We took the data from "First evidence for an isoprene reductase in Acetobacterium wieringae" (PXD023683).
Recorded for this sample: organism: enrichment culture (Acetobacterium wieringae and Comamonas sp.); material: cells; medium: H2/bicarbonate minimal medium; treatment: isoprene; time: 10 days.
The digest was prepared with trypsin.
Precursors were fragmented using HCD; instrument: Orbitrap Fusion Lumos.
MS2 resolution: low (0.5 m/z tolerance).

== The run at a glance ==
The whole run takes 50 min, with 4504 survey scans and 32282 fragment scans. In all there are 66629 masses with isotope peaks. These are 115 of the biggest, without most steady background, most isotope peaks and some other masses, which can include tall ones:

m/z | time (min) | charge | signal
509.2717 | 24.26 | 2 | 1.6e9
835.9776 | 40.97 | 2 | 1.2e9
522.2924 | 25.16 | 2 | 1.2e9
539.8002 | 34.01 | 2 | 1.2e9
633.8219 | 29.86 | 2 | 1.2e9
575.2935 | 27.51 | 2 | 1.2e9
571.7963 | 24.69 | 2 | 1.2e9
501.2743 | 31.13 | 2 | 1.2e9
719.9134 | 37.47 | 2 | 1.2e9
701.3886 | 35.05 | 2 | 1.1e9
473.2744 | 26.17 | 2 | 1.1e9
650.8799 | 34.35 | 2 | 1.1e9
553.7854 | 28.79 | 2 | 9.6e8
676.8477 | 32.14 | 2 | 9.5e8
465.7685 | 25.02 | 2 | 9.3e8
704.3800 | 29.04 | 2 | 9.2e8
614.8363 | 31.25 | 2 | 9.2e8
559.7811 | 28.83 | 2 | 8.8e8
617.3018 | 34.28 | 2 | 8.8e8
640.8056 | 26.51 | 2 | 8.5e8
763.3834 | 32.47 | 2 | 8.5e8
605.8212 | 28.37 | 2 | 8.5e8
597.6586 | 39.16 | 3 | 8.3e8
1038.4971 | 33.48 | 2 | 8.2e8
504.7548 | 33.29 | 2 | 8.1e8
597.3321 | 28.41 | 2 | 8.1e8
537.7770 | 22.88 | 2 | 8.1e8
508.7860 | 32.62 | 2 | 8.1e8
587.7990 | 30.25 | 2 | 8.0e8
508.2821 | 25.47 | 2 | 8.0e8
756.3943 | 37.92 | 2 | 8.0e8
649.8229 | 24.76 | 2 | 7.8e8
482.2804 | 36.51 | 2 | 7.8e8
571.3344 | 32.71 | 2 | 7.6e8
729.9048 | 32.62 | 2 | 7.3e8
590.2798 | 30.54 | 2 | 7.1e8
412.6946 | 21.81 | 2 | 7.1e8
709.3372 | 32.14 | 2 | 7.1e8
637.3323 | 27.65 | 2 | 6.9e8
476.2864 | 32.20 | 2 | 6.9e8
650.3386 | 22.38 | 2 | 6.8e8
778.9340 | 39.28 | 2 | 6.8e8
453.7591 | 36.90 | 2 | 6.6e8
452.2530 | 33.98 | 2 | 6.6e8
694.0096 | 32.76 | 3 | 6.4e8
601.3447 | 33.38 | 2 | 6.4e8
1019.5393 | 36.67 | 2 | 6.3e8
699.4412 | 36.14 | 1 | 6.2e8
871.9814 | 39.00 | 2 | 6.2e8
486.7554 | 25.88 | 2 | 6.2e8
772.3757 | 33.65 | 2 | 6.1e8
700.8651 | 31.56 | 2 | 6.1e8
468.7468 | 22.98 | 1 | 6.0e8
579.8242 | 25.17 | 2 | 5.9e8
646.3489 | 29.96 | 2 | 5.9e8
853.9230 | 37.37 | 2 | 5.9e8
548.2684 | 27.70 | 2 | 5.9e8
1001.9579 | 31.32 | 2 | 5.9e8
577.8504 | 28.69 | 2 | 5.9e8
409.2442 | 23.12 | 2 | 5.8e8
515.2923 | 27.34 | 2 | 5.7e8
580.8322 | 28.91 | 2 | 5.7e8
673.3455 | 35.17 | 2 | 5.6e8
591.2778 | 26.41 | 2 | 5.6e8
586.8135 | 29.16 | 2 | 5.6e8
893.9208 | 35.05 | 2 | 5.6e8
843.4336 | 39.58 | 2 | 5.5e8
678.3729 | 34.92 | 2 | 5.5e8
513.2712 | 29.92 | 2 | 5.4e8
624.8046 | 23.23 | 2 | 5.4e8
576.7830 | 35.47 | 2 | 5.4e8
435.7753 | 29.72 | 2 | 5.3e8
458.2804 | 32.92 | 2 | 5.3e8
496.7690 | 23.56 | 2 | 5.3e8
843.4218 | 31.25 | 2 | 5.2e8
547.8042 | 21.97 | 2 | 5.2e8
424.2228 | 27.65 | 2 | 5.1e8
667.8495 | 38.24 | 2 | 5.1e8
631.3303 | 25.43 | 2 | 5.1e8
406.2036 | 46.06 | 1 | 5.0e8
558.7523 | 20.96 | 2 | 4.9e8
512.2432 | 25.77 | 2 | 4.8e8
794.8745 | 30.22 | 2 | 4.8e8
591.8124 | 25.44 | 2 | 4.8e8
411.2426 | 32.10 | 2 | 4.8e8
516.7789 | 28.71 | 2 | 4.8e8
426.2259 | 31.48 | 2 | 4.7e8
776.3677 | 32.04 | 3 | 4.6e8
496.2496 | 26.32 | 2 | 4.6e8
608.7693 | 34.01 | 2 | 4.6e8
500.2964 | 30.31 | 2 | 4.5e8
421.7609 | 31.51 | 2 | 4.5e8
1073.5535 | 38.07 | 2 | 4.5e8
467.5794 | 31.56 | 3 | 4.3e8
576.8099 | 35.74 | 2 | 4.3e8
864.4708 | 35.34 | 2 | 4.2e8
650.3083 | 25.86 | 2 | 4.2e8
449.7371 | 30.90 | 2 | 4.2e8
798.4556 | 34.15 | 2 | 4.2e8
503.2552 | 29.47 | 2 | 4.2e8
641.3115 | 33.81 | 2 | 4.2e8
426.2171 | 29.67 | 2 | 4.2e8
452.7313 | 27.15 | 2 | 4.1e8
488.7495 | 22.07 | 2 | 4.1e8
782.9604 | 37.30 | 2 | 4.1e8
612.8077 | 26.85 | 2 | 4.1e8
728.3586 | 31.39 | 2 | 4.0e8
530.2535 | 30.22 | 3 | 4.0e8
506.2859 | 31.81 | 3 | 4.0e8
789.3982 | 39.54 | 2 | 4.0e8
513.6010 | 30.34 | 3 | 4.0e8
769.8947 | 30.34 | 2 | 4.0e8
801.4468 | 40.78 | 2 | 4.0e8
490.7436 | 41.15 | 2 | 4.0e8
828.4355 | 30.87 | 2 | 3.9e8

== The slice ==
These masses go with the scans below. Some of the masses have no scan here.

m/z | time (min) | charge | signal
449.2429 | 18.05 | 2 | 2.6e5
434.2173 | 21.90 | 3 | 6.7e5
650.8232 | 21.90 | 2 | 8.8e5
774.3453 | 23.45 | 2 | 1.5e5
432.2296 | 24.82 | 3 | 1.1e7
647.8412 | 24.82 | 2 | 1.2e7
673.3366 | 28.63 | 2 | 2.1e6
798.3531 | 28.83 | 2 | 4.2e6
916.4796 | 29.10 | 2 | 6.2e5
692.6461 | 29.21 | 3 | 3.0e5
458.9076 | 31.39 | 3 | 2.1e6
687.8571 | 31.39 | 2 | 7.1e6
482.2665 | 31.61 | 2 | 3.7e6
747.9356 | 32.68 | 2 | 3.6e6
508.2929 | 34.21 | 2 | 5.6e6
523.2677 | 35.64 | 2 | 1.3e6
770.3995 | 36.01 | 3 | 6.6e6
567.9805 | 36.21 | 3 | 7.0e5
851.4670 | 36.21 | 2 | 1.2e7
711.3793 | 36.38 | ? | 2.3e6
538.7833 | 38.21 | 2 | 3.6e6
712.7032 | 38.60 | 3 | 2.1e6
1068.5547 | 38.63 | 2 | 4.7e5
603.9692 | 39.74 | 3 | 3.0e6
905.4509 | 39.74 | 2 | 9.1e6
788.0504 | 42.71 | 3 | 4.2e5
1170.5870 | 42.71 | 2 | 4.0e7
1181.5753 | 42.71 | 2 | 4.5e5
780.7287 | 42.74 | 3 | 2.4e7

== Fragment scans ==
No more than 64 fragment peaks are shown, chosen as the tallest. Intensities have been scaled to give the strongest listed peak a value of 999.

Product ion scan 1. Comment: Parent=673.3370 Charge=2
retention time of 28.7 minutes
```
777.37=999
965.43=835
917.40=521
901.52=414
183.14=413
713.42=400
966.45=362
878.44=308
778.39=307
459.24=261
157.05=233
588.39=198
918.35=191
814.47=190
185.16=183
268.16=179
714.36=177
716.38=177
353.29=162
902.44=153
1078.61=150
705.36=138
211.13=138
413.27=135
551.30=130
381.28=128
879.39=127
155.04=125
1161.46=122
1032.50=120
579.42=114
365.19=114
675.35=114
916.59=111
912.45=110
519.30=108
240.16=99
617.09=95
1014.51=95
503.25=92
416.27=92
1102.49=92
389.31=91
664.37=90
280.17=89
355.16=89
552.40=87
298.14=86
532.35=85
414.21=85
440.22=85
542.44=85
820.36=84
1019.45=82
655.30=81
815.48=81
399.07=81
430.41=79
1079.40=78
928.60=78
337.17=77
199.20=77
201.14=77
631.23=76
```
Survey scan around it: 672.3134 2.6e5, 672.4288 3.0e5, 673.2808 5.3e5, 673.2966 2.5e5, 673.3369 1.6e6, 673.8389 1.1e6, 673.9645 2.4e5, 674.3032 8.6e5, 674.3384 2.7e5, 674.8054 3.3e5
Peak annotations: 365.19 is y3 +M(ox)AK; 551.30 is y5 +AD; 777.37 is y7 +PE; 389.31 is y7^2+; 878.44 is y8 +T; 965.43 is y9 +S; 1078.61 is y10 +I; 588.39 is y11^2+ +P; 617.09 is y12^2+ +G; 268.16 is b3 +IGP; 381.28 is b4 +I; 201.14 is y2-NH3; 240.16 is a3; 353.29 is a4; 664.37 is prec-H2O^2+; 778.39 is y7 13C; 879.39 is y8 13C; 966.45 is y9 13C
Hits:
1) IGPISTPEADM(ox)AK - 0.99

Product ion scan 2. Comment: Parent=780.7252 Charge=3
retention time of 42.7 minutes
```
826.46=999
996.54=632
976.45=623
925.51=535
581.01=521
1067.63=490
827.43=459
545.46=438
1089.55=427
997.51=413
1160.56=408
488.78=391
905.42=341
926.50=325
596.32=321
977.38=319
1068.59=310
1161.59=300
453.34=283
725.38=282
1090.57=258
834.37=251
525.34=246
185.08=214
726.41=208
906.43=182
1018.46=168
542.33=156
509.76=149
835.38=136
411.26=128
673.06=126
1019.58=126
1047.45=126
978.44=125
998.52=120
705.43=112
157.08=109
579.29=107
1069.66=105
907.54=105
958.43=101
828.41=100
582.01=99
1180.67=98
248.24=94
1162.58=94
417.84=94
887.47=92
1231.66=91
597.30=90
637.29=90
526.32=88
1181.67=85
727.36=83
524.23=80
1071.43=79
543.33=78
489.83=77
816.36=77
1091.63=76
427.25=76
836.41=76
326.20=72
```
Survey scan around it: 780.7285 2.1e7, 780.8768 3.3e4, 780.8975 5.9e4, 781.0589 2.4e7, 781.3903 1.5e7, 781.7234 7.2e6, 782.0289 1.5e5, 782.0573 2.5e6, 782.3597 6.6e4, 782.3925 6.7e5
Peak annotations: 248.24 is y2 +TK; 411.26 is y3 +Y; 525.34 is y4 +N; 596.32 is y5 +A; 725.38 is y6 +E; 826.46 is y7 +T; 925.51 is y8 +V; 996.54 is y9 +A; 1067.63 is y10 +A; 1180.67 is y11 +L; 185.08 is b2 +IA; 1018.46 is b9; 509.76 is b9^2+; 1089.55 is b10 +A; 545.46 is b10^2+; 1160.56 is b11 +A; 581.01 is b11^2+; 637.29 is b12^2+ +L; 673.06 is b13^2+ +A; 1047.45 is b20^2+; 579.29 is y5-NH3; 1071.43 is b10-H2O; 157.08 is a2; 526.32 is y4 13C; 597.30 is y5 13C; 827.43 is y7 13C; 926.50 is y8 13C; 997.51 is y9 13C; 1019.58 is b9 13C; 1068.59 is y10 13C; 1090.57 is b10 13C; 1161.59 is b11 13C; 1181.67 is y11 13C
Hits:
1) IAPDLTDYEAALAAVTEANYTK - 0.99

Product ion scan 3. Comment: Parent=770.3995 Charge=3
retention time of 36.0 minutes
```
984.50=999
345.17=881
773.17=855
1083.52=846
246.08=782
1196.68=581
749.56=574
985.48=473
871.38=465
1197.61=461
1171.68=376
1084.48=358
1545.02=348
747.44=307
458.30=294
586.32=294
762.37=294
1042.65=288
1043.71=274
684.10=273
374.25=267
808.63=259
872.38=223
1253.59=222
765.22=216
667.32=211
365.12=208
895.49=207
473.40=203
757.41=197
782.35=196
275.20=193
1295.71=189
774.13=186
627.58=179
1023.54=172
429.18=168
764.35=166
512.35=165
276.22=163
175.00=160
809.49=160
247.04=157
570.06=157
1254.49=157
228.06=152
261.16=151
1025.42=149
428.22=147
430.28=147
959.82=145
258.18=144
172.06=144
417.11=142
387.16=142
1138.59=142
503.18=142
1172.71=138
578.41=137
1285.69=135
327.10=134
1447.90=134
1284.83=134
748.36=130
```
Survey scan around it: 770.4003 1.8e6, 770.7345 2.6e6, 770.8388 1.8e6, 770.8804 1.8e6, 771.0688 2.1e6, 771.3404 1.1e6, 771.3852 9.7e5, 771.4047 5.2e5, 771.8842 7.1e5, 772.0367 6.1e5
Peak annotations: 275.20 is y2 +KK; 374.25 is y3 +V; 473.40 is y4 +V; 1042.65 is y9; 1171.68 is y10 +E; 1284.83 is y11 +L; 1447.90 is y12 +Y; 1545.02 is y13 +P; 773.17 is y13^2+; 808.63 is y14^2+ +A; 765.22 is b7; 1025.42 is b9 +PY; 1138.59 is b10 +L; 570.06 is b10^2+; 258.18 is y2-NH3; 428.22 is b4-H2O; 747.44 is b7-H2O; 172.06 is a2; 429.18 is b4-NH3 or y11^3+; 586.32 is y5 or y10^2+; 748.36 is b7-H2O 13C; 1172.71 is y10 13C; 1285.69 is y11 13C
Hits:
1) QAMDFTAPYLENDQVIVVKK - 0.99

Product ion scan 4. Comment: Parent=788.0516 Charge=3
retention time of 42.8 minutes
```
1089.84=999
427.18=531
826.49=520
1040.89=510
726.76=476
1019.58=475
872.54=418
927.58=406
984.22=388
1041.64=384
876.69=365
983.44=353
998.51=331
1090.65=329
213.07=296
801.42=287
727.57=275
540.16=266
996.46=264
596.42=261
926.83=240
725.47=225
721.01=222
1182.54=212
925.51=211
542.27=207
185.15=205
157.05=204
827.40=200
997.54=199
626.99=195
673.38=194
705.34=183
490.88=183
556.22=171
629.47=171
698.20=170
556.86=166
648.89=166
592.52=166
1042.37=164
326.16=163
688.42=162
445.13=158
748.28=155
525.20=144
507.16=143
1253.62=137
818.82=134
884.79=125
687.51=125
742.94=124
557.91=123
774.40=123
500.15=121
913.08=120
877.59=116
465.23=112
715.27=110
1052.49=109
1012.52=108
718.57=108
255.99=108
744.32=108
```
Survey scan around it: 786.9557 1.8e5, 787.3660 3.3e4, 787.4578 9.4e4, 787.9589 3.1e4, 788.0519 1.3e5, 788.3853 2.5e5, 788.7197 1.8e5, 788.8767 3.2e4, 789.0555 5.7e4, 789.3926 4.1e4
Compared with scan 2, this peptide measures about 21.98 Da heavier. Recurring here: that scan's b2, y4, y5, y6, y7, y8 and y9. Shifted by that mass: scan 2's b11 to 1182.54.
Peak annotations: 525.20 is y4; 596.42 is y5 +A; 725.47 is y6 +E; 826.49 is y7 +T; 925.51 is y8 +V; 996.46 is y9 +A; 876.69 is y16^2+; 983.44 is y18^2+ +LT; 1040.89 is y19^2+ +D; 1089.84 is y20^2+ +P; 185.15 is b2 +IA; 1182.54 is b11; 1012.52 is a9; 827.40 is y7 13C; 997.54 is y9 13C
Hits:
1) IAPDLTDYEAALAAVTEANYTK plus a sodium ion in place of a proton (+21.982 Da), site not determined - 0.90

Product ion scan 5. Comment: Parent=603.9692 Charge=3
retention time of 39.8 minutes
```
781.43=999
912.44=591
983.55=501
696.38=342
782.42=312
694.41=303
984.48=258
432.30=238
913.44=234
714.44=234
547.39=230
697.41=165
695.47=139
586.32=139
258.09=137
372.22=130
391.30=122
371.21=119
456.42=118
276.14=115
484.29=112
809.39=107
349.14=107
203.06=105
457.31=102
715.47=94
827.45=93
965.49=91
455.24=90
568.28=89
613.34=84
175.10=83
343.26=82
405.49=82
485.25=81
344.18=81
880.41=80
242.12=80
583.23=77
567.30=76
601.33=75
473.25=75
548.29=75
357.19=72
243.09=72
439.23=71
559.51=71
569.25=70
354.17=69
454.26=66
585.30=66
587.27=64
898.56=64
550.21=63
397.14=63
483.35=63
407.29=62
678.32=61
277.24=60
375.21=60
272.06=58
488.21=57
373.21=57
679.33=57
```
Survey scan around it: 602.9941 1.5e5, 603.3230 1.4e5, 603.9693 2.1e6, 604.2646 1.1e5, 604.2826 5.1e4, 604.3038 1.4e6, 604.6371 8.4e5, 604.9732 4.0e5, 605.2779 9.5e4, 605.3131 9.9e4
Peak annotations: 276.14 is y2 +EK; 375.21 is y3 +V; 432.30 is y4 +G; 547.39 is y5 +D; 694.41 is y6 +F; 781.43 is y7 +S; 391.30 is y7^2+; 912.44 is y8 +M; 983.55 is y9 +A; 242.12 is b2 +LQ; 371.21 is b3 +E; 484.29 is b4 +L; 613.34 is b5 +E; 714.44 is b6 +T; 827.45 is b7 +I; 898.56 is b8 +A; 258.09 is y2-H2O; 357.19 is y3-H2O; 965.49 is y9-H2O; 483.35 is y9-H2O^2+; 354.17 is b3-NH3; 696.38 is b6-H2O; 809.39 is b7-H2O; 343.26 is a3; 548.29 is y5 13C; 695.47 is y6 13C; 715.47 is b6 13C; 782.42 is y7 13C; 913.44 is y8 13C; 984.48 is y9 13C
Hits:
1) LQELETIAMSFDGVEK - 0.99

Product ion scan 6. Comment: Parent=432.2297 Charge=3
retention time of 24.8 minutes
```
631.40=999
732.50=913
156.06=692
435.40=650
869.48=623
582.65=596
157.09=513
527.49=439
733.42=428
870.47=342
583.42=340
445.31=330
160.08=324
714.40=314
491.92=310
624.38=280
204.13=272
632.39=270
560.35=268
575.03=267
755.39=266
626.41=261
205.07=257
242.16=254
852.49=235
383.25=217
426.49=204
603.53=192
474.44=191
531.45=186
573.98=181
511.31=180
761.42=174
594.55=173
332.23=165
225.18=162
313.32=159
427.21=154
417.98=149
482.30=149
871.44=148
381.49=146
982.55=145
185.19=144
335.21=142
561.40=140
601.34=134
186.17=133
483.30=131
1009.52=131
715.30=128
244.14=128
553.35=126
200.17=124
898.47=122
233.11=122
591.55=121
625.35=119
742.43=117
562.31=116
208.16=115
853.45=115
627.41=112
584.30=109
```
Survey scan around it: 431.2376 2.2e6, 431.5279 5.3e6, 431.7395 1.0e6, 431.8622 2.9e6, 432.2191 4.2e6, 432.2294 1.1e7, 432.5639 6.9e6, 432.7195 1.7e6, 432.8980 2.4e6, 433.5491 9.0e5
Peak annotations: 156.06 is y1 +H; 383.25 is y3 +NI; 511.31 is y4 +K; 626.41 is y5 +D; 755.39 is y6 +E; 869.48 is y7 +N; 435.40 is y7^2+; 982.55 is y8 +I; 491.92 is y8^2+; 527.49 is y9^2+ +A; 591.55 is y10^2+ +Q; 242.16 is b2 +LQ; 335.21 is b6^2+; 225.18 is b2-NH3; 627.41 is y5 13C; 870.47 is y7 13C
Hits:
1) LQAINEDKNIH - 0.99

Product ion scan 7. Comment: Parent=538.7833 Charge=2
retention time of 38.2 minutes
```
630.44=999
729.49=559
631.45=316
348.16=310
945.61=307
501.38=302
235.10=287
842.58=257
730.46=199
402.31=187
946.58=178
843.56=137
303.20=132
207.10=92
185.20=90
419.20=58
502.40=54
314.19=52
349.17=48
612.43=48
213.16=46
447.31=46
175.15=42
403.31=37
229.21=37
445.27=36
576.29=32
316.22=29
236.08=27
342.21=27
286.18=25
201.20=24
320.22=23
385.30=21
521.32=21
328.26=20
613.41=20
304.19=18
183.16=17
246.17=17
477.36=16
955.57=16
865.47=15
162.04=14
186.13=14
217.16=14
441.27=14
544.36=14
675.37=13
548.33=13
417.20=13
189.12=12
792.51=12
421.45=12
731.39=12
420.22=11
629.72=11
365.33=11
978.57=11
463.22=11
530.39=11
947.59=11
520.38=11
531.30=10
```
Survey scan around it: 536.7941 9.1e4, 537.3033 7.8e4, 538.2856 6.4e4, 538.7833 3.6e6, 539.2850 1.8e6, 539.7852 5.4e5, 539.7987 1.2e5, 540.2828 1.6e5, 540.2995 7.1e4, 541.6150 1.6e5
Peak annotations: 175.15 is y1 +R; 303.20 is y3 +GA; 402.31 is y4 +V; 501.38 is y5 +V; 630.44 is y6 +E; 729.49 is y7 +V; 842.58 is y8 +L; 945.61 is y9 +C; 235.10 is b2 +MC; 348.16 is b3 +L; 447.31 is b4 +V; 576.29 is b5 +E; 229.21 is y2-NH3; 286.18 is y3-NH3; 385.30 is y4-NH3; 612.43 is y6-H2O; 207.10 is a2; 320.22 is a3; 419.20 is a4; 403.31 is y4 13C; 502.40 is y5 13C; 631.45 is y6 13C; 730.46 is y7 13C; 843.56 is y8 13C; 946.58 is y9 13C
Hits:
1) MCLVEVVGAR - 0.99

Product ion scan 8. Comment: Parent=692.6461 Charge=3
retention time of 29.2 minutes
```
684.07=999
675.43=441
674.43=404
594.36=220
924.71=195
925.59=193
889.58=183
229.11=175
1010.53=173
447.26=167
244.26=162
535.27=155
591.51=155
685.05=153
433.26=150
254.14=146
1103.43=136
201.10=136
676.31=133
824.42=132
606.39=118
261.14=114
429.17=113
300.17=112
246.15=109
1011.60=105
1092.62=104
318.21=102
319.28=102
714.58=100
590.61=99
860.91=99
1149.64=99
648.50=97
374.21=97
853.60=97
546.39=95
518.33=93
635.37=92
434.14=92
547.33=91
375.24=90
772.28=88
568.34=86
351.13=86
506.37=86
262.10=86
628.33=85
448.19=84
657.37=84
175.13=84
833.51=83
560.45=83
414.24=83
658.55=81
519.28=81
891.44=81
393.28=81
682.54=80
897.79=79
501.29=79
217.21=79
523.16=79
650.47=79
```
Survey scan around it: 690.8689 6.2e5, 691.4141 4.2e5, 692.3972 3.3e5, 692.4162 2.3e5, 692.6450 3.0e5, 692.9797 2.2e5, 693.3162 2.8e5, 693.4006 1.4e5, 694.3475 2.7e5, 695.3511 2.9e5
Peak annotations: 175.13 is y1 +R; 535.27 is y5; 891.44 is y8 +KEV; 1149.64 is y10 +EE; 714.58 is y12^2+ +DY; 772.28 is y13^2+ +D; 853.60 is y14^2+ +Y; 924.71 is y16^2+ +AA; 229.11 is b2 +VE; 300.17 is b3 +A; 201.10 is a2
Hits:
1) VEAAYDDYEEKEVTMAGR - 0.98

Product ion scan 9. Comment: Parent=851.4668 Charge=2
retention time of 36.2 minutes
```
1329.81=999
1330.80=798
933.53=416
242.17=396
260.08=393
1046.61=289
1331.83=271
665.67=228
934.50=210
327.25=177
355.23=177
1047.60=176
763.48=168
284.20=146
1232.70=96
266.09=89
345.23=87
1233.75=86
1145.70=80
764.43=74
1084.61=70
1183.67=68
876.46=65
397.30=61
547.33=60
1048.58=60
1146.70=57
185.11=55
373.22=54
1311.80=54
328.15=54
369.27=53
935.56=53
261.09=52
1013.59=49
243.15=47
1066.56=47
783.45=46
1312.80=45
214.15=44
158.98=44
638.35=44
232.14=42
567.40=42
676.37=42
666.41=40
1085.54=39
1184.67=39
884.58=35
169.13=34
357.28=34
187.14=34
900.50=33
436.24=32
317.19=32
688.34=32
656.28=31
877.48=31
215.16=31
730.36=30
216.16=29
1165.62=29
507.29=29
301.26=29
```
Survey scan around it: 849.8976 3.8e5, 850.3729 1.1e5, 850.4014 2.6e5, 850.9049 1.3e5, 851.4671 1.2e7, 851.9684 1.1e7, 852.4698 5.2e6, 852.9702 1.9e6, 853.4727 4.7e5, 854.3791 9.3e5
Peak annotations: 317.19 is y3 +AVK; 547.33 is y5 +TE; 676.37 is y6 +E; 763.48 is y7 +S; 876.46 is y8 +L; 933.53 is y9 +G; 1046.61 is y10 +I; 1145.70 is y11 +V; 1232.70 is y12 +S; 1329.81 is y13 +P; 665.67 is y13^2+; 158.98 is b2 +TG; 260.08 is b3 +T; 373.22 is b4 +I; 1311.80 is y13-H2O; 242.17 is b3-H2O; 355.23 is b4-H2O; 638.35 is b7-H2O; 232.14 is a3; 345.23 is a4; 764.43 is y7 13C; 877.48 is y8 13C; 934.50 is y9 13C; 1047.60 is y10 13C; 1146.70 is y11 13C; 1233.75 is y12 13C; 1330.80 is y13 13C
Hits:
1) TGTIPSVIGLSETEAVK - 0.99

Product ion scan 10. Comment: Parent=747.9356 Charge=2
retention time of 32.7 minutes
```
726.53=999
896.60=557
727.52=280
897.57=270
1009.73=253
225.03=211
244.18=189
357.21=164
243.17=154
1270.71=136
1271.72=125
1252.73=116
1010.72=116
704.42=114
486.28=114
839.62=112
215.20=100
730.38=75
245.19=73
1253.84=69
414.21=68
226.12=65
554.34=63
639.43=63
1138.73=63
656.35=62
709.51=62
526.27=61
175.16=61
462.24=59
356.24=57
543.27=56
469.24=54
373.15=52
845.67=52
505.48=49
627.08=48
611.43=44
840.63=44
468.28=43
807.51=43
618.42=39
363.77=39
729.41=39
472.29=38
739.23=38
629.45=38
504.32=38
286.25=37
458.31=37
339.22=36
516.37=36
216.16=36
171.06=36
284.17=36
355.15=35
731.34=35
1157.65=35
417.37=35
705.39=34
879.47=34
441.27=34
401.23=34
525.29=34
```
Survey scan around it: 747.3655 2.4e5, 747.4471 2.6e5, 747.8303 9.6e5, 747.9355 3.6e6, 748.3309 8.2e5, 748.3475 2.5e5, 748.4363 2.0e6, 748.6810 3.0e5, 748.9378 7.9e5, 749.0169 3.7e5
Peak annotations: 175.16 is y1 +R; 417.37 is y3 +NK; 516.37 is y4 +V; 629.45 is y5 +I; 726.53 is y6 +P; 363.77 is y6^2+; 839.62 is y7 +I; 896.60 is y8 +G; 1009.73 is y9 +L; 505.48 is y9^2+; 1138.73 is y10 +E; 1252.73 is y11 +N; 627.08 is y11^2+; 243.17 is b2 +IE; 357.21 is b3 +N; 486.28 is b4 +E; 656.35 is b6 +LG; 286.25 is y2-NH3; 611.43 is y5-H2O; 709.51 is y6-NH3; 225.03 is b2-H2O; 339.22 is b3-H2O; 468.28 is b4-H2O; 469.24 is b4-NH3; 639.43 is b6-NH3; 215.20 is a2; 458.31 is a4; 727.52 is y6 13C; 840.63 is y7 13C; 897.57 is y8 13C; 1010.72 is y9 13C; 1253.84 is y11 13C
Hits:
1) IENELGIPIVNKR - 0.99

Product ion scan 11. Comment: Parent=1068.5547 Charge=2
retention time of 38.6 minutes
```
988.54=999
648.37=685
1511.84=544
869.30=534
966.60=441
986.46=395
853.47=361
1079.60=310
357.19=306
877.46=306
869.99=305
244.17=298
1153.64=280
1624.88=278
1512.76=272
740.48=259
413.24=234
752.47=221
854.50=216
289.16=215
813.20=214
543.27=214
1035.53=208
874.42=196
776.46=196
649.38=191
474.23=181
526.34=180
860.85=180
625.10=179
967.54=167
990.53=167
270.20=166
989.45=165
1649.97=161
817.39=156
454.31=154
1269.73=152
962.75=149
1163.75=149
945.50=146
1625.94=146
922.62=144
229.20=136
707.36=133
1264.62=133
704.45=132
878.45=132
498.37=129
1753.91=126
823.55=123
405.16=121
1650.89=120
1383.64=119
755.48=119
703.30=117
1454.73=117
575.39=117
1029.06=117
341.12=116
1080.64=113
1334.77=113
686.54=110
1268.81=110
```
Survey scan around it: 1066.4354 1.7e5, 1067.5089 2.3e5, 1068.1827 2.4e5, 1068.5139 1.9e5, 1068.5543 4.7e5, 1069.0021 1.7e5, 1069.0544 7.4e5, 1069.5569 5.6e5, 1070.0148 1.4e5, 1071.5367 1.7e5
Peak annotations: 289.16 is y2 +NR; 648.37 is y5 +PFD; 776.46 is y6 +K; 877.46 is y7 +T; 990.53 is y8 +L; 1153.64 is y9 +Y; 1268.81 is y10 +D; 1383.64 is y11 +D; 1454.73 is y12 +A; 1511.84 is y13 +G; 1624.88 is y14 +L; 813.20 is y14^2+; 1753.91 is y15 +E; 962.75 is y17^2+ +GL; 270.20 is b3 +VLG; 649.38 is y5 13C; 878.45 is y7 13C; 1512.76 is y13 13C; 1625.94 is y14 13C
Hits:
1) VLGLELGADDYLTKPFDNR - 0.99

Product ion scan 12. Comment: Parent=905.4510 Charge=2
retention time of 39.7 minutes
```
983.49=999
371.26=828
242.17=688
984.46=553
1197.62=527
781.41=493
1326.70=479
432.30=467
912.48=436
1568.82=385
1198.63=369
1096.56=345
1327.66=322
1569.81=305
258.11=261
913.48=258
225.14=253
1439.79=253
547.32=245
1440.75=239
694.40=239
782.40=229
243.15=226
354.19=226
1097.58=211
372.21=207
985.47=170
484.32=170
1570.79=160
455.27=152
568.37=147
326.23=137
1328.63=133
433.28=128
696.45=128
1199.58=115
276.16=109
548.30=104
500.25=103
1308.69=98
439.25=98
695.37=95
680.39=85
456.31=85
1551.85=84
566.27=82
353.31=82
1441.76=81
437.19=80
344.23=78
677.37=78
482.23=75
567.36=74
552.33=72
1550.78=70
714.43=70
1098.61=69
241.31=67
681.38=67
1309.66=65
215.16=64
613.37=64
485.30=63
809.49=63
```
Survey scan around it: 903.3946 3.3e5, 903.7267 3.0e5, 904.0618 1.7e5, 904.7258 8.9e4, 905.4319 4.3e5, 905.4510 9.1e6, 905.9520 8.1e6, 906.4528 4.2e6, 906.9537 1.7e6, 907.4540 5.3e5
The same neutral mass as scan 5, at another charge and at about the same time. Recurring here: scan 5's b6, y2, y4, y5, y6, y7, y8 and y9.
Peak annotations: 276.16 is y2 +EK; 432.30 is y4 +GV; 547.32 is y5 +D; 694.40 is y6 +F; 781.41 is y7 +S; 912.48 is y8 +M; 983.49 is y9 +A; 1096.56 is y10 +I; 1197.62 is y11 +T; 1326.70 is y12 +E; 1439.79 is y13 +L; 1568.82 is y14 +E; 242.17 is b2 +LQ; 371.26 is b3 +E; 484.32 is b4 +L; 613.37 is b5 +E; 714.43 is b6 +T; 258.11 is y2-H2O; 677.37 is y6-NH3; 1308.69 is y12-H2O; 1550.78 is y14-H2O; 1551.85 is y14-NH3; 225.14 is b2-NH3; 353.31 is b3-H2O; 354.19 is b3-NH3; 696.45 is b6-H2O; 809.49 is b7-H2O; 372.21 is b3 13C; 433.28 is y4 13C; 485.30 is b4 13C; 548.30 is y5 13C; 695.37 is y6 13C; 782.40 is y7 13C; 913.48 is y8 13C; 984.46 is y9 13C; 1097.58 is y10 13C; 1198.63 is y11 13C; 1327.66 is y12 13C; 1440.75 is y13 13C; 1569.81 is y14 13C
Hits:
1) LQELETIAMSFDGVEK - 0.99

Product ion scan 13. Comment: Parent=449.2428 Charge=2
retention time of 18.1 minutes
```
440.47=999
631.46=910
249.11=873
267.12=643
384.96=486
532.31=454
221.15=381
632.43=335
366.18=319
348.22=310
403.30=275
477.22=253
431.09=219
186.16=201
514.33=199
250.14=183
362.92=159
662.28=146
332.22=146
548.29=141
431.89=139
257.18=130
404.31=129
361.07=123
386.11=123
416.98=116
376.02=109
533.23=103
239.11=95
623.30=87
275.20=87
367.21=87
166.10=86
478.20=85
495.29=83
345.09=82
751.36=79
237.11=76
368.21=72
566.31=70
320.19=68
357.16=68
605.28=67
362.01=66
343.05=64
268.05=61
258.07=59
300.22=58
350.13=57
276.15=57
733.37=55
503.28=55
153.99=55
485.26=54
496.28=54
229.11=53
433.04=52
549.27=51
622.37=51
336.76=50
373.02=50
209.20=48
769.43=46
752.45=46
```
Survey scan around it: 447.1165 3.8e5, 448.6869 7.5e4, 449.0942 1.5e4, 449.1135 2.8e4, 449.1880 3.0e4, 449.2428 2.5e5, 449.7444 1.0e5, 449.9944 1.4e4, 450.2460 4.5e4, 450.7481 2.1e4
Peak annotations: 275.20 is y2 +KK; 332.22 is y3 +G; 403.30 is y4 +A; 532.31 is y5 +E; 631.46 is y6 +V; 384.96 is y7^2+ +H; 267.12 is b2 +EH; 366.18 is b3 +V; 495.29 is b4 +E; 566.31 is b5 +A; 623.30 is b6 +G; 751.36 is b7 +K; 257.18 is y2-H2O; 514.33 is y5-H2O; 249.11 is b2-H2O; 348.22 is b3-H2O; 477.22 is b4-H2O; 548.29 is b5-H2O; 605.28 is b6-H2O; 733.37 is b7-H2O; 239.11 is a2; 440.47 is prec-H2O^2+; 367.21 is b3 13C; 478.20 is b4-H2O 13C; 533.23 is y5 13C; 549.27 is b5-H2O 13C; 632.43 is y6 13C; 752.45 is b7 13C
Hits:
1) EHVEAGKK - 0.99

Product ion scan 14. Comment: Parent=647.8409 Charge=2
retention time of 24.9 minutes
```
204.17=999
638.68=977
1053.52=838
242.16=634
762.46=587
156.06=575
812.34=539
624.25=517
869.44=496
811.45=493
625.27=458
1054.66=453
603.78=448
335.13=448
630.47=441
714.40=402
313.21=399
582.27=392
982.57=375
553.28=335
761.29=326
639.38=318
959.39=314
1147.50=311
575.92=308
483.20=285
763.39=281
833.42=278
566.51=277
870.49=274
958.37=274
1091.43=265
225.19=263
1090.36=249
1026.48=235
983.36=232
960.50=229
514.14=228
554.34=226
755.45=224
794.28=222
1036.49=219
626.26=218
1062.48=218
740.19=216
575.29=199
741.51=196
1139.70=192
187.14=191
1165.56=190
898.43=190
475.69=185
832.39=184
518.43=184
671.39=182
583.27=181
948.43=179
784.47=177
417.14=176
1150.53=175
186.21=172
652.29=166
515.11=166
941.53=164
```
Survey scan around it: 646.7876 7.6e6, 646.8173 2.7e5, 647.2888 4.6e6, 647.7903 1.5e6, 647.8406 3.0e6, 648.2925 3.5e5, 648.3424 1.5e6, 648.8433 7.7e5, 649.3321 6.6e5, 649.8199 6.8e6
Same neutral mass as scan 6, at another charge and at about the same time. Shared peaks include that scan's b2, y1, y6, y7 and y8.
Peak annotations: 156.06 is y1 +H; 755.45 is y6; 869.44 is y7 +N; 982.57 is y8 +I; 1053.52 is y9 +A; 242.16 is b2 +LQ; 313.21 is b3 +A; 784.47 is b7; 1026.48 is b9 +KN; 1139.70 is b10 +I; 1036.49 is y9-NH3; 518.43 is y9-H2O^2+; 225.19 is b2-NH3; 652.29 is b6-NH3; 638.68 is prec-H2O^2+; 870.49 is y7 13C; 1054.66 is y9 13C
Hits:
1) LQAINEDKNIH - 0.99

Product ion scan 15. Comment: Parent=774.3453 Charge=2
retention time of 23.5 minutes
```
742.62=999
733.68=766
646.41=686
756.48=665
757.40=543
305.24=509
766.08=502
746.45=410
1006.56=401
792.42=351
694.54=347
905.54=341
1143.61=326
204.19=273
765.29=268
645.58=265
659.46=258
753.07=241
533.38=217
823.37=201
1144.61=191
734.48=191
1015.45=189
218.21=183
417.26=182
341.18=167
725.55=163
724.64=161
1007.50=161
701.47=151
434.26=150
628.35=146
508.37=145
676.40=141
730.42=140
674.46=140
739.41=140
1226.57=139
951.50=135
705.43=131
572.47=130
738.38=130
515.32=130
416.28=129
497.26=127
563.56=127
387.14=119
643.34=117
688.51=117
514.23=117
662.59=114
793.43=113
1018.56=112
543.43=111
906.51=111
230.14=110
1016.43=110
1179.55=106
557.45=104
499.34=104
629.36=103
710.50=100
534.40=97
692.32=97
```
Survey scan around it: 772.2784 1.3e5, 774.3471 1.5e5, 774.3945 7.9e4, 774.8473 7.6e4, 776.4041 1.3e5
Peak annotations: 204.19 is y2 +GK; 305.24 is y3 +T; 434.26 is y4 +E; 533.38 is y5 +V; 705.43 is y7 +GD; 792.42 is y8 +S; 905.54 is y9 +I; 1006.56 is y10 +T; 1143.61 is y11 +H; 572.47 is y11^2+; 694.54 is y13^2+ +PM(ox); 643.34 is b5; 756.48 is b6 +I; 1015.45 is b9 +SGD; 508.37 is b9^2+; 701.47 is b13^2+; 416.28 is y4-H2O; 417.26 is y4-NH3; 515.32 is y5-H2O; 387.14 is b3-H2O; 738.38 is b6-H2O; 230.14 is a2; 514.23 is a4; 765.29 is prec-H2O^2+; 534.40 is y5 13C; 793.43 is y8 13C; 906.51 is y9 13C; 1007.50 is y10 13C; 1016.43 is b9 13C; 1144.61 is y11 13C
Hits:
1) C(cam)PM(ox)HTISGDVETGK - 0.99

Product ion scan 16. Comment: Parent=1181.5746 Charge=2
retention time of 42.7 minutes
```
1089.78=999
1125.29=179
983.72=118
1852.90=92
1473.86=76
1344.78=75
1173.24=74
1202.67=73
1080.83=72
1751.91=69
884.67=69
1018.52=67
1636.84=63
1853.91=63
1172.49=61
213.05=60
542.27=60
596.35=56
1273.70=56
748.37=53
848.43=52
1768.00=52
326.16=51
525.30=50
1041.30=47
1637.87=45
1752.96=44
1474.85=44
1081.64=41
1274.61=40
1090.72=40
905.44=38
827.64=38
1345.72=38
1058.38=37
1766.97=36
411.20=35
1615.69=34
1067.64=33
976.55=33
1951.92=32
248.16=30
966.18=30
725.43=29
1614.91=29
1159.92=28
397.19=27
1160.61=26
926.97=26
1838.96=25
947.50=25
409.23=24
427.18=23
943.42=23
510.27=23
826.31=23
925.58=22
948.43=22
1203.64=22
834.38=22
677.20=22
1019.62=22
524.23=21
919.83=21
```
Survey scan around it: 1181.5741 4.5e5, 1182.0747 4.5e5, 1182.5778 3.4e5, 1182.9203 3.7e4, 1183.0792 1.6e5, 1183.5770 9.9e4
Peak annotations: no assignments
Hits: unknown

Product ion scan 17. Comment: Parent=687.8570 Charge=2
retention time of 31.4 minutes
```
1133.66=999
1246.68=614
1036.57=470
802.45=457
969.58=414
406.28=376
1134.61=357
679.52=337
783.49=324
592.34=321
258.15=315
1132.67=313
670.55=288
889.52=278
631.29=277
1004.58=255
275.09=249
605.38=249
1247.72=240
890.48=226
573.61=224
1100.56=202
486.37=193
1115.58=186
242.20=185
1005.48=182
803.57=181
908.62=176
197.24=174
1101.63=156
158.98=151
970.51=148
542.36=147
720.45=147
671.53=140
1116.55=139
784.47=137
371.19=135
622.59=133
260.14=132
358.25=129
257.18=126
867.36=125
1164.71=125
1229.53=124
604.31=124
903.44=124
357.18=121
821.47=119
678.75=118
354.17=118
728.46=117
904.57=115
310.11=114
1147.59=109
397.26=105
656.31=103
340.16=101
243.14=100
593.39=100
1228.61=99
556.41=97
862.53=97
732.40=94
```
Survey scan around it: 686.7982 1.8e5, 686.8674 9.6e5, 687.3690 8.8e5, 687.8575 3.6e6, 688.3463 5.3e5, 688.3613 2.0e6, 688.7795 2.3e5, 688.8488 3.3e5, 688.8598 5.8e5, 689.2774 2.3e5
Peak annotations: 275.09 is y2 +QK; 406.28 is y3 +M; 592.34 is y4 +W; 802.45 is y6 +PL; 889.52 is y7 +S; 1004.58 is y8 +D; 1133.66 is y9 +E; 1246.68 is y10 +I; 242.20 is b2 +KI; 371.19 is b3 +E; 486.37 is b4 +D; 670.55 is b6 +SP; 783.49 is b7 +L; 969.58 is b8 +W; 1100.56 is b9 +M; 1228.61 is b10 +Q; 257.18 is y2-H2O; 1115.58 is y9-H2O; 354.17 is b3-NH3; 556.41 is b5-NH3; 593.39 is y4 13C; 671.53 is b6 13C; 784.47 is b7 13C; 803.57 is y6 13C; 970.51 is b8 13C; 1005.48 is y8 13C; 1101.63 is b9 13C; 1134.61 is y9 13C; 1247.72 is y10 13C
Hits:
1) KIEDSPLWMQK - 0.99

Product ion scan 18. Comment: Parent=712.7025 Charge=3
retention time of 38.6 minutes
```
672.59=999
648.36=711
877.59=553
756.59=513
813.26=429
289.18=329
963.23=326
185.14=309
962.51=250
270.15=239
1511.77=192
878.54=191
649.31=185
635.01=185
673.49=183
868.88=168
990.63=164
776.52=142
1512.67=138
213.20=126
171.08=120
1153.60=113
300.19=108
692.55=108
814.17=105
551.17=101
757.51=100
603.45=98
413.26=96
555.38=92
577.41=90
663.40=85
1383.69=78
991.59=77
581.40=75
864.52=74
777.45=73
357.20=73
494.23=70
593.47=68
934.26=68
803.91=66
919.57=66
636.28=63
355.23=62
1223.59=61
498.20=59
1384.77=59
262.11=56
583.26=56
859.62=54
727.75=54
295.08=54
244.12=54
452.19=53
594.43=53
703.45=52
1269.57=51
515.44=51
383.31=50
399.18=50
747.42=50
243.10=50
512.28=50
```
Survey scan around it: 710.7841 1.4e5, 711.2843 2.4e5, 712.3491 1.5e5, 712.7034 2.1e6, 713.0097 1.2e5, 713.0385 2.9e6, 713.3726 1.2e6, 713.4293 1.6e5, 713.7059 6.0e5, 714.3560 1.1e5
Same neutral mass as scan 11, in a different charge state and at about the same time. The peaks in common include that scan's y5, y6, y8, y9, y11, y13, y14^2+ and y17^2+.
Peak annotations: 289.18 is y2 +NR; 551.17 is y4 +FD; 648.36 is y5 +P; 776.52 is y6 +K; 990.63 is y8 +LT; 1153.60 is y9 +Y; 577.41 is y9^2+; 635.01 is y10^2+ +D; 1383.69 is y11 +D; 692.55 is y11^2+; 1511.77 is y13 +GA; 756.59 is y13^2+; 813.26 is y14^2+ +L; 934.26 is y16^2+ +LE; 962.51 is y17^2+ +G; 213.20 is b2 +VL; 270.15 is b3 +G; 383.31 is b4 +L; 512.28 is b5 +E; 747.42 is y13-H2O^2+; 803.91 is y14-H2O^2+; 185.14 is a2; 877.59 is y7 or y15^2+; 649.31 is y5 13C; 777.45 is y6 13C; 991.59 is y8 13C; 1384.77 is y11 13C; 1512.67 is y13 13C
Hits:
1) VLGLELGADDYLTKPFDNR - 0.99

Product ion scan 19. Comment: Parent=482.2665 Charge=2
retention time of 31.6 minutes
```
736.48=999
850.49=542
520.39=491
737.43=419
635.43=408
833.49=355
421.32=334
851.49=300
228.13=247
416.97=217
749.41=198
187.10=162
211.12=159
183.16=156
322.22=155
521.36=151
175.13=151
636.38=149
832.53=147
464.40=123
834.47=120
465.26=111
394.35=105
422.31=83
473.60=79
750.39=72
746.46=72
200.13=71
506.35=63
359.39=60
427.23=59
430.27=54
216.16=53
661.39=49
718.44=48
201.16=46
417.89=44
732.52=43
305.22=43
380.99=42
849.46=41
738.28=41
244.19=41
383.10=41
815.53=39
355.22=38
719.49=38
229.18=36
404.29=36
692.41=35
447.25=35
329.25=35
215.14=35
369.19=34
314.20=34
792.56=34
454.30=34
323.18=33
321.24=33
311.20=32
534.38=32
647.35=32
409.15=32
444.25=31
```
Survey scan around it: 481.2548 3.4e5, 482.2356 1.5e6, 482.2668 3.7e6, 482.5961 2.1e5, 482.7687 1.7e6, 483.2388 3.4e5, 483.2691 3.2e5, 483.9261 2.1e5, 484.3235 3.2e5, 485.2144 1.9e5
Peak annotations: 175.13 is y1 +R; 322.22 is y2 +F; 421.32 is y3 +V; 520.39 is y4 +V; 635.43 is y5 +D; 736.48 is y6 +T; 850.49 is y7 +N; 228.13 is b2 +LN; 329.25 is b3 +T; 444.25 is b4 +D; 305.22 is y2-NH3; 404.29 is y3-NH3; 718.44 is y6-H2O; 832.53 is y7-H2O; 833.49 is y7-NH3; 416.97 is y7-H2O^2+; 211.12 is b2-NH3; 311.20 is b3-H2O; 427.23 is b4-NH3; 200.13 is a2; 422.31 is y3 13C; 521.36 is y4 13C; 636.38 is y5 13C; 737.43 is y6 13C; 834.47 is y7-NH3 13C; 851.49 is y7 13C
Hits:
1) LNTDVVFR - 0.99

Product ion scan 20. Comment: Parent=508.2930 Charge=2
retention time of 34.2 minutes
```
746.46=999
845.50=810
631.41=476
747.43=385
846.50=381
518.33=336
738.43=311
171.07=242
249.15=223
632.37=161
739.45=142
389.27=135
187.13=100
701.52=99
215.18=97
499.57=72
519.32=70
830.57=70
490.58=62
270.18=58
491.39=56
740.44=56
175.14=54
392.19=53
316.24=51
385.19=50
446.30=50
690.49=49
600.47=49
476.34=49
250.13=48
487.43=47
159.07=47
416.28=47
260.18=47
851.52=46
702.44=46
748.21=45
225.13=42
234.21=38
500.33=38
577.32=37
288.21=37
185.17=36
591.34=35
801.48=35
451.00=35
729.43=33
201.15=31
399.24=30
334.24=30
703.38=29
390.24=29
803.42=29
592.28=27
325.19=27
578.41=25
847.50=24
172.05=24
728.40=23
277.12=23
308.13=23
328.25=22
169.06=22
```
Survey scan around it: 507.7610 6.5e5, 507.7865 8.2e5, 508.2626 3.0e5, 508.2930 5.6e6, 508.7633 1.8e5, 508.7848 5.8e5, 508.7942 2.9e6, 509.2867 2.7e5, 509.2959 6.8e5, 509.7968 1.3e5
Peak annotations: 175.14 is y1 +R; 288.21 is y2 +L; 389.27 is y3 +T; 518.33 is y4 +E; 631.41 is y5 +I; 746.46 is y6 +D; 845.50 is y7 +V; 171.07 is b2 +GI; 385.19 is b4 +VD; 729.43 is y6-NH3; 390.24 is y3 13C; 519.32 is y4 13C; 632.37 is y5 13C; 747.43 is y6 13C; 846.50 is y7 13C
Hits:
1) GIVDIETLR - 0.99

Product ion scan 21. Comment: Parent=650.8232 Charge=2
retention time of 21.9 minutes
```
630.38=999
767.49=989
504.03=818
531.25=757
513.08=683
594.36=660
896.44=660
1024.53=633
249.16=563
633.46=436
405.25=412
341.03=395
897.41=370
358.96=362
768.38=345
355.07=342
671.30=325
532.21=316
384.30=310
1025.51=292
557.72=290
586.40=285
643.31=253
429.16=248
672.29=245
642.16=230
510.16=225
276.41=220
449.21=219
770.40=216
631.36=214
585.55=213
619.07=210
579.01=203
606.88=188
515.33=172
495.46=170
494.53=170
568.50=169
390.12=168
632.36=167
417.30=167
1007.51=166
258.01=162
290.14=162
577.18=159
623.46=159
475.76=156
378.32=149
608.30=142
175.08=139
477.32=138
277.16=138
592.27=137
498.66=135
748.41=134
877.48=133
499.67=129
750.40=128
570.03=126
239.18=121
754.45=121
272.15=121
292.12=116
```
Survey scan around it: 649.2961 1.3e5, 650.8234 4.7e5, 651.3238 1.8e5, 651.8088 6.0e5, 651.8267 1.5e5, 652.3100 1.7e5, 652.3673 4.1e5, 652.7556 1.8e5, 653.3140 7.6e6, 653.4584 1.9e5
Peak annotations: 175.08 is y1 +R; 417.30 is y3 +QN; 531.25 is y4 +N; 630.38 is y5 +V; 767.49 is y6 +H; 384.30 is y6^2+; 896.44 is y7 +E; 1024.53 is y8 +Q; 513.08 is y8^2+; 594.36 is y9^2+ +Y; 277.16 is b2 +LY; 405.25 is b3 +Q; 671.30 is b5 +EH; 770.40 is b6 +V; 272.15 is y2-NH3; 750.40 is y6-NH3; 1007.51 is y8-NH3; 249.16 is a2; 643.31 is a5; 532.21 is y4 13C; 631.36 is y5 13C; 768.38 is y6 13C; 897.41 is y7 13C; 1025.51 is y8 13C
Hits:
1) LYQEHVNQNR - 0.99

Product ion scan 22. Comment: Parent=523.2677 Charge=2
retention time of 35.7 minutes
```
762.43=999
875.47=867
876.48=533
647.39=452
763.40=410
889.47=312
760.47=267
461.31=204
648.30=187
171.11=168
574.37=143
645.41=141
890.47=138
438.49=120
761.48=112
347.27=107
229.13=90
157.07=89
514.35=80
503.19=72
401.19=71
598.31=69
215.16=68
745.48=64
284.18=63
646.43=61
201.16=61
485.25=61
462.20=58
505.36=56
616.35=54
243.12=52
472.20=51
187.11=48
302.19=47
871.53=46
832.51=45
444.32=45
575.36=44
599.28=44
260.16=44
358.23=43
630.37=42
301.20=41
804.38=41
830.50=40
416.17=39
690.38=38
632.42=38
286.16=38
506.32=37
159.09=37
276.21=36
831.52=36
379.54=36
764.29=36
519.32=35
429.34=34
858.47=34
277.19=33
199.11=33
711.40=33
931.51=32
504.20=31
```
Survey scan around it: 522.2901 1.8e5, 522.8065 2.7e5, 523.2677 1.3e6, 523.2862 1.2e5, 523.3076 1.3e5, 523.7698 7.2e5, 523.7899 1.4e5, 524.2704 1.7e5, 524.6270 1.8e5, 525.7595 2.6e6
Peak annotations: 276.21 is y2 +TR; 347.27 is y3 +A; 461.31 is y4 +N; 574.37 is y5 +L; 645.41 is y6 +A; 760.47 is y7 +D; 889.47 is y8 +E; 157.07 is b1 +(carb)-I; 286.16 is b2 +E; 401.19 is b3 +D; 472.20 is b4 +A; 514.35 is prec-H2O^2+; 462.20 is y4 13C; 575.36 is y5 13C; 646.43 is y6 13C; 761.48 is y7 13C; 890.47 is y8 13C
Hits:
1) (carb)-IEDALNATR - 0.90

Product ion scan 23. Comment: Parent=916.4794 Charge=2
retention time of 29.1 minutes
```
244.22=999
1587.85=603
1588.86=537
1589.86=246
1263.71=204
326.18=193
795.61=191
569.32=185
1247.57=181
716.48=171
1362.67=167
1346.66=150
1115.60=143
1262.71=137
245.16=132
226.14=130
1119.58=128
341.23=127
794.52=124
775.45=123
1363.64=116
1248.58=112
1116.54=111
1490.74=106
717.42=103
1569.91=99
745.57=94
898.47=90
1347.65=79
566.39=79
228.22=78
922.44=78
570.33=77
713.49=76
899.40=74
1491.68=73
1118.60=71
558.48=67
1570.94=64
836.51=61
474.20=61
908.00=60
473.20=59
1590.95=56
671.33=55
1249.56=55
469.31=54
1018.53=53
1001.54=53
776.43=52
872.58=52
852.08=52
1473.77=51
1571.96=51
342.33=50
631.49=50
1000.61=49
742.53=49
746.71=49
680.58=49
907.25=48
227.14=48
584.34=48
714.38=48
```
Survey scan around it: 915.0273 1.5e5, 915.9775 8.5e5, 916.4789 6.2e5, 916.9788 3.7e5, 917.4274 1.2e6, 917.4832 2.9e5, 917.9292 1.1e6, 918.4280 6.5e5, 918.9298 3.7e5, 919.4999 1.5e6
Peak annotations: 244.22 is y2 +PK; 569.32 is y5 +PLD; 716.48 is y6 +F; 1118.60 is y10; 1247.57 is y11 +E; 1362.67 is y12 +D; 1490.74 is y13 +K; 1589.86 is y14 +V; 795.61 is y14^2+; 852.08 is y15^2+ +I; 469.31 is b4; 584.34 is b5 +D; 713.49 is b6 +E; 1000.61 is b9 +TGE; 1115.60 is b10 +D; 1262.71 is b11 +F; 1587.85 is b14 +PLD; 794.52 is b14^2+; 226.14 is y2-H2O; 1473.77 is y13-NH3; 566.39 is b5-H2O; 1569.91 is b14-H2O; 341.23 is b3 or y3-H2O; 907.25 is prec-H2O^2+; 570.33 is y5 13C; 717.42 is y6 13C; 1116.54 is b10 13C; 1248.58 is y11 13C; 1363.64 is y12 13C; 1491.68 is y13 13C; 1588.86 is b14 13C; 1590.95 is y14 13C
Hits:
1) KIVKDETGEDFPLDPK with an M+1 precursor - 0.99

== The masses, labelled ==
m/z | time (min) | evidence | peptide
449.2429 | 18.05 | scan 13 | EHVEAGKK
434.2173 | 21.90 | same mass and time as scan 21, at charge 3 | LYQEHVNQNR
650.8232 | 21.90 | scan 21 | LYQEHVNQNR
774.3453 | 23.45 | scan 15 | C(cam)PM(ox)HTISGDVETGK
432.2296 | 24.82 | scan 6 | LQAINEDKNIH
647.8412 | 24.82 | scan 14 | LQAINEDKNIH
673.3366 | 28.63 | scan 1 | IGPISTPEADM(ox)AK
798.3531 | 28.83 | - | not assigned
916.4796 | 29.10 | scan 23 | KIVKDETGEDFPLDPK with an M+1 precursor
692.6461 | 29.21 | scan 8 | VEAAYDDYEEKEVTMAGR
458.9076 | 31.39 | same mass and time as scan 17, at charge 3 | KIEDSPLWMQK
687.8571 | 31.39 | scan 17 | KIEDSPLWMQK
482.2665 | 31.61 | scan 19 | LNTDVVFR
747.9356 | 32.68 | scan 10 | IENELGIPIVNKR
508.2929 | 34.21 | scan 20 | GIVDIETLR
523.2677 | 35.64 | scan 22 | (carb)-IEDALNATR
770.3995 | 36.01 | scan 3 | QAMDFTAPYLENDQVIVVKK
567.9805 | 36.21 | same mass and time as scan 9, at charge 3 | TGTIPSVIGLSETEAVK
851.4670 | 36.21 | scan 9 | TGTIPSVIGLSETEAVK
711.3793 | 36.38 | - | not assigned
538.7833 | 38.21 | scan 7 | MCLVEVVGAR
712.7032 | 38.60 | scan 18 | VLGLELGADDYLTKPFDNR
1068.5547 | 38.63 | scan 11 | VLGLELGADDYLTKPFDNR
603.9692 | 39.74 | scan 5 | LQELETIAMSFDGVEK
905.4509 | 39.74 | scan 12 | LQELETIAMSFDGVEK
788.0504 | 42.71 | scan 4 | IAPDLTDYEAALAAVTEANYTK and a sodium ion in place of a proton (+21.982 Da), position not fixed by the fragments
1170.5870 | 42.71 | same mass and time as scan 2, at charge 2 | IAPDLTDYEAALAAVTEANYTK
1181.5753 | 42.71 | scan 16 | not assigned
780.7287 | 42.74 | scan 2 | IAPDLTDYEAALAAVTEANYTK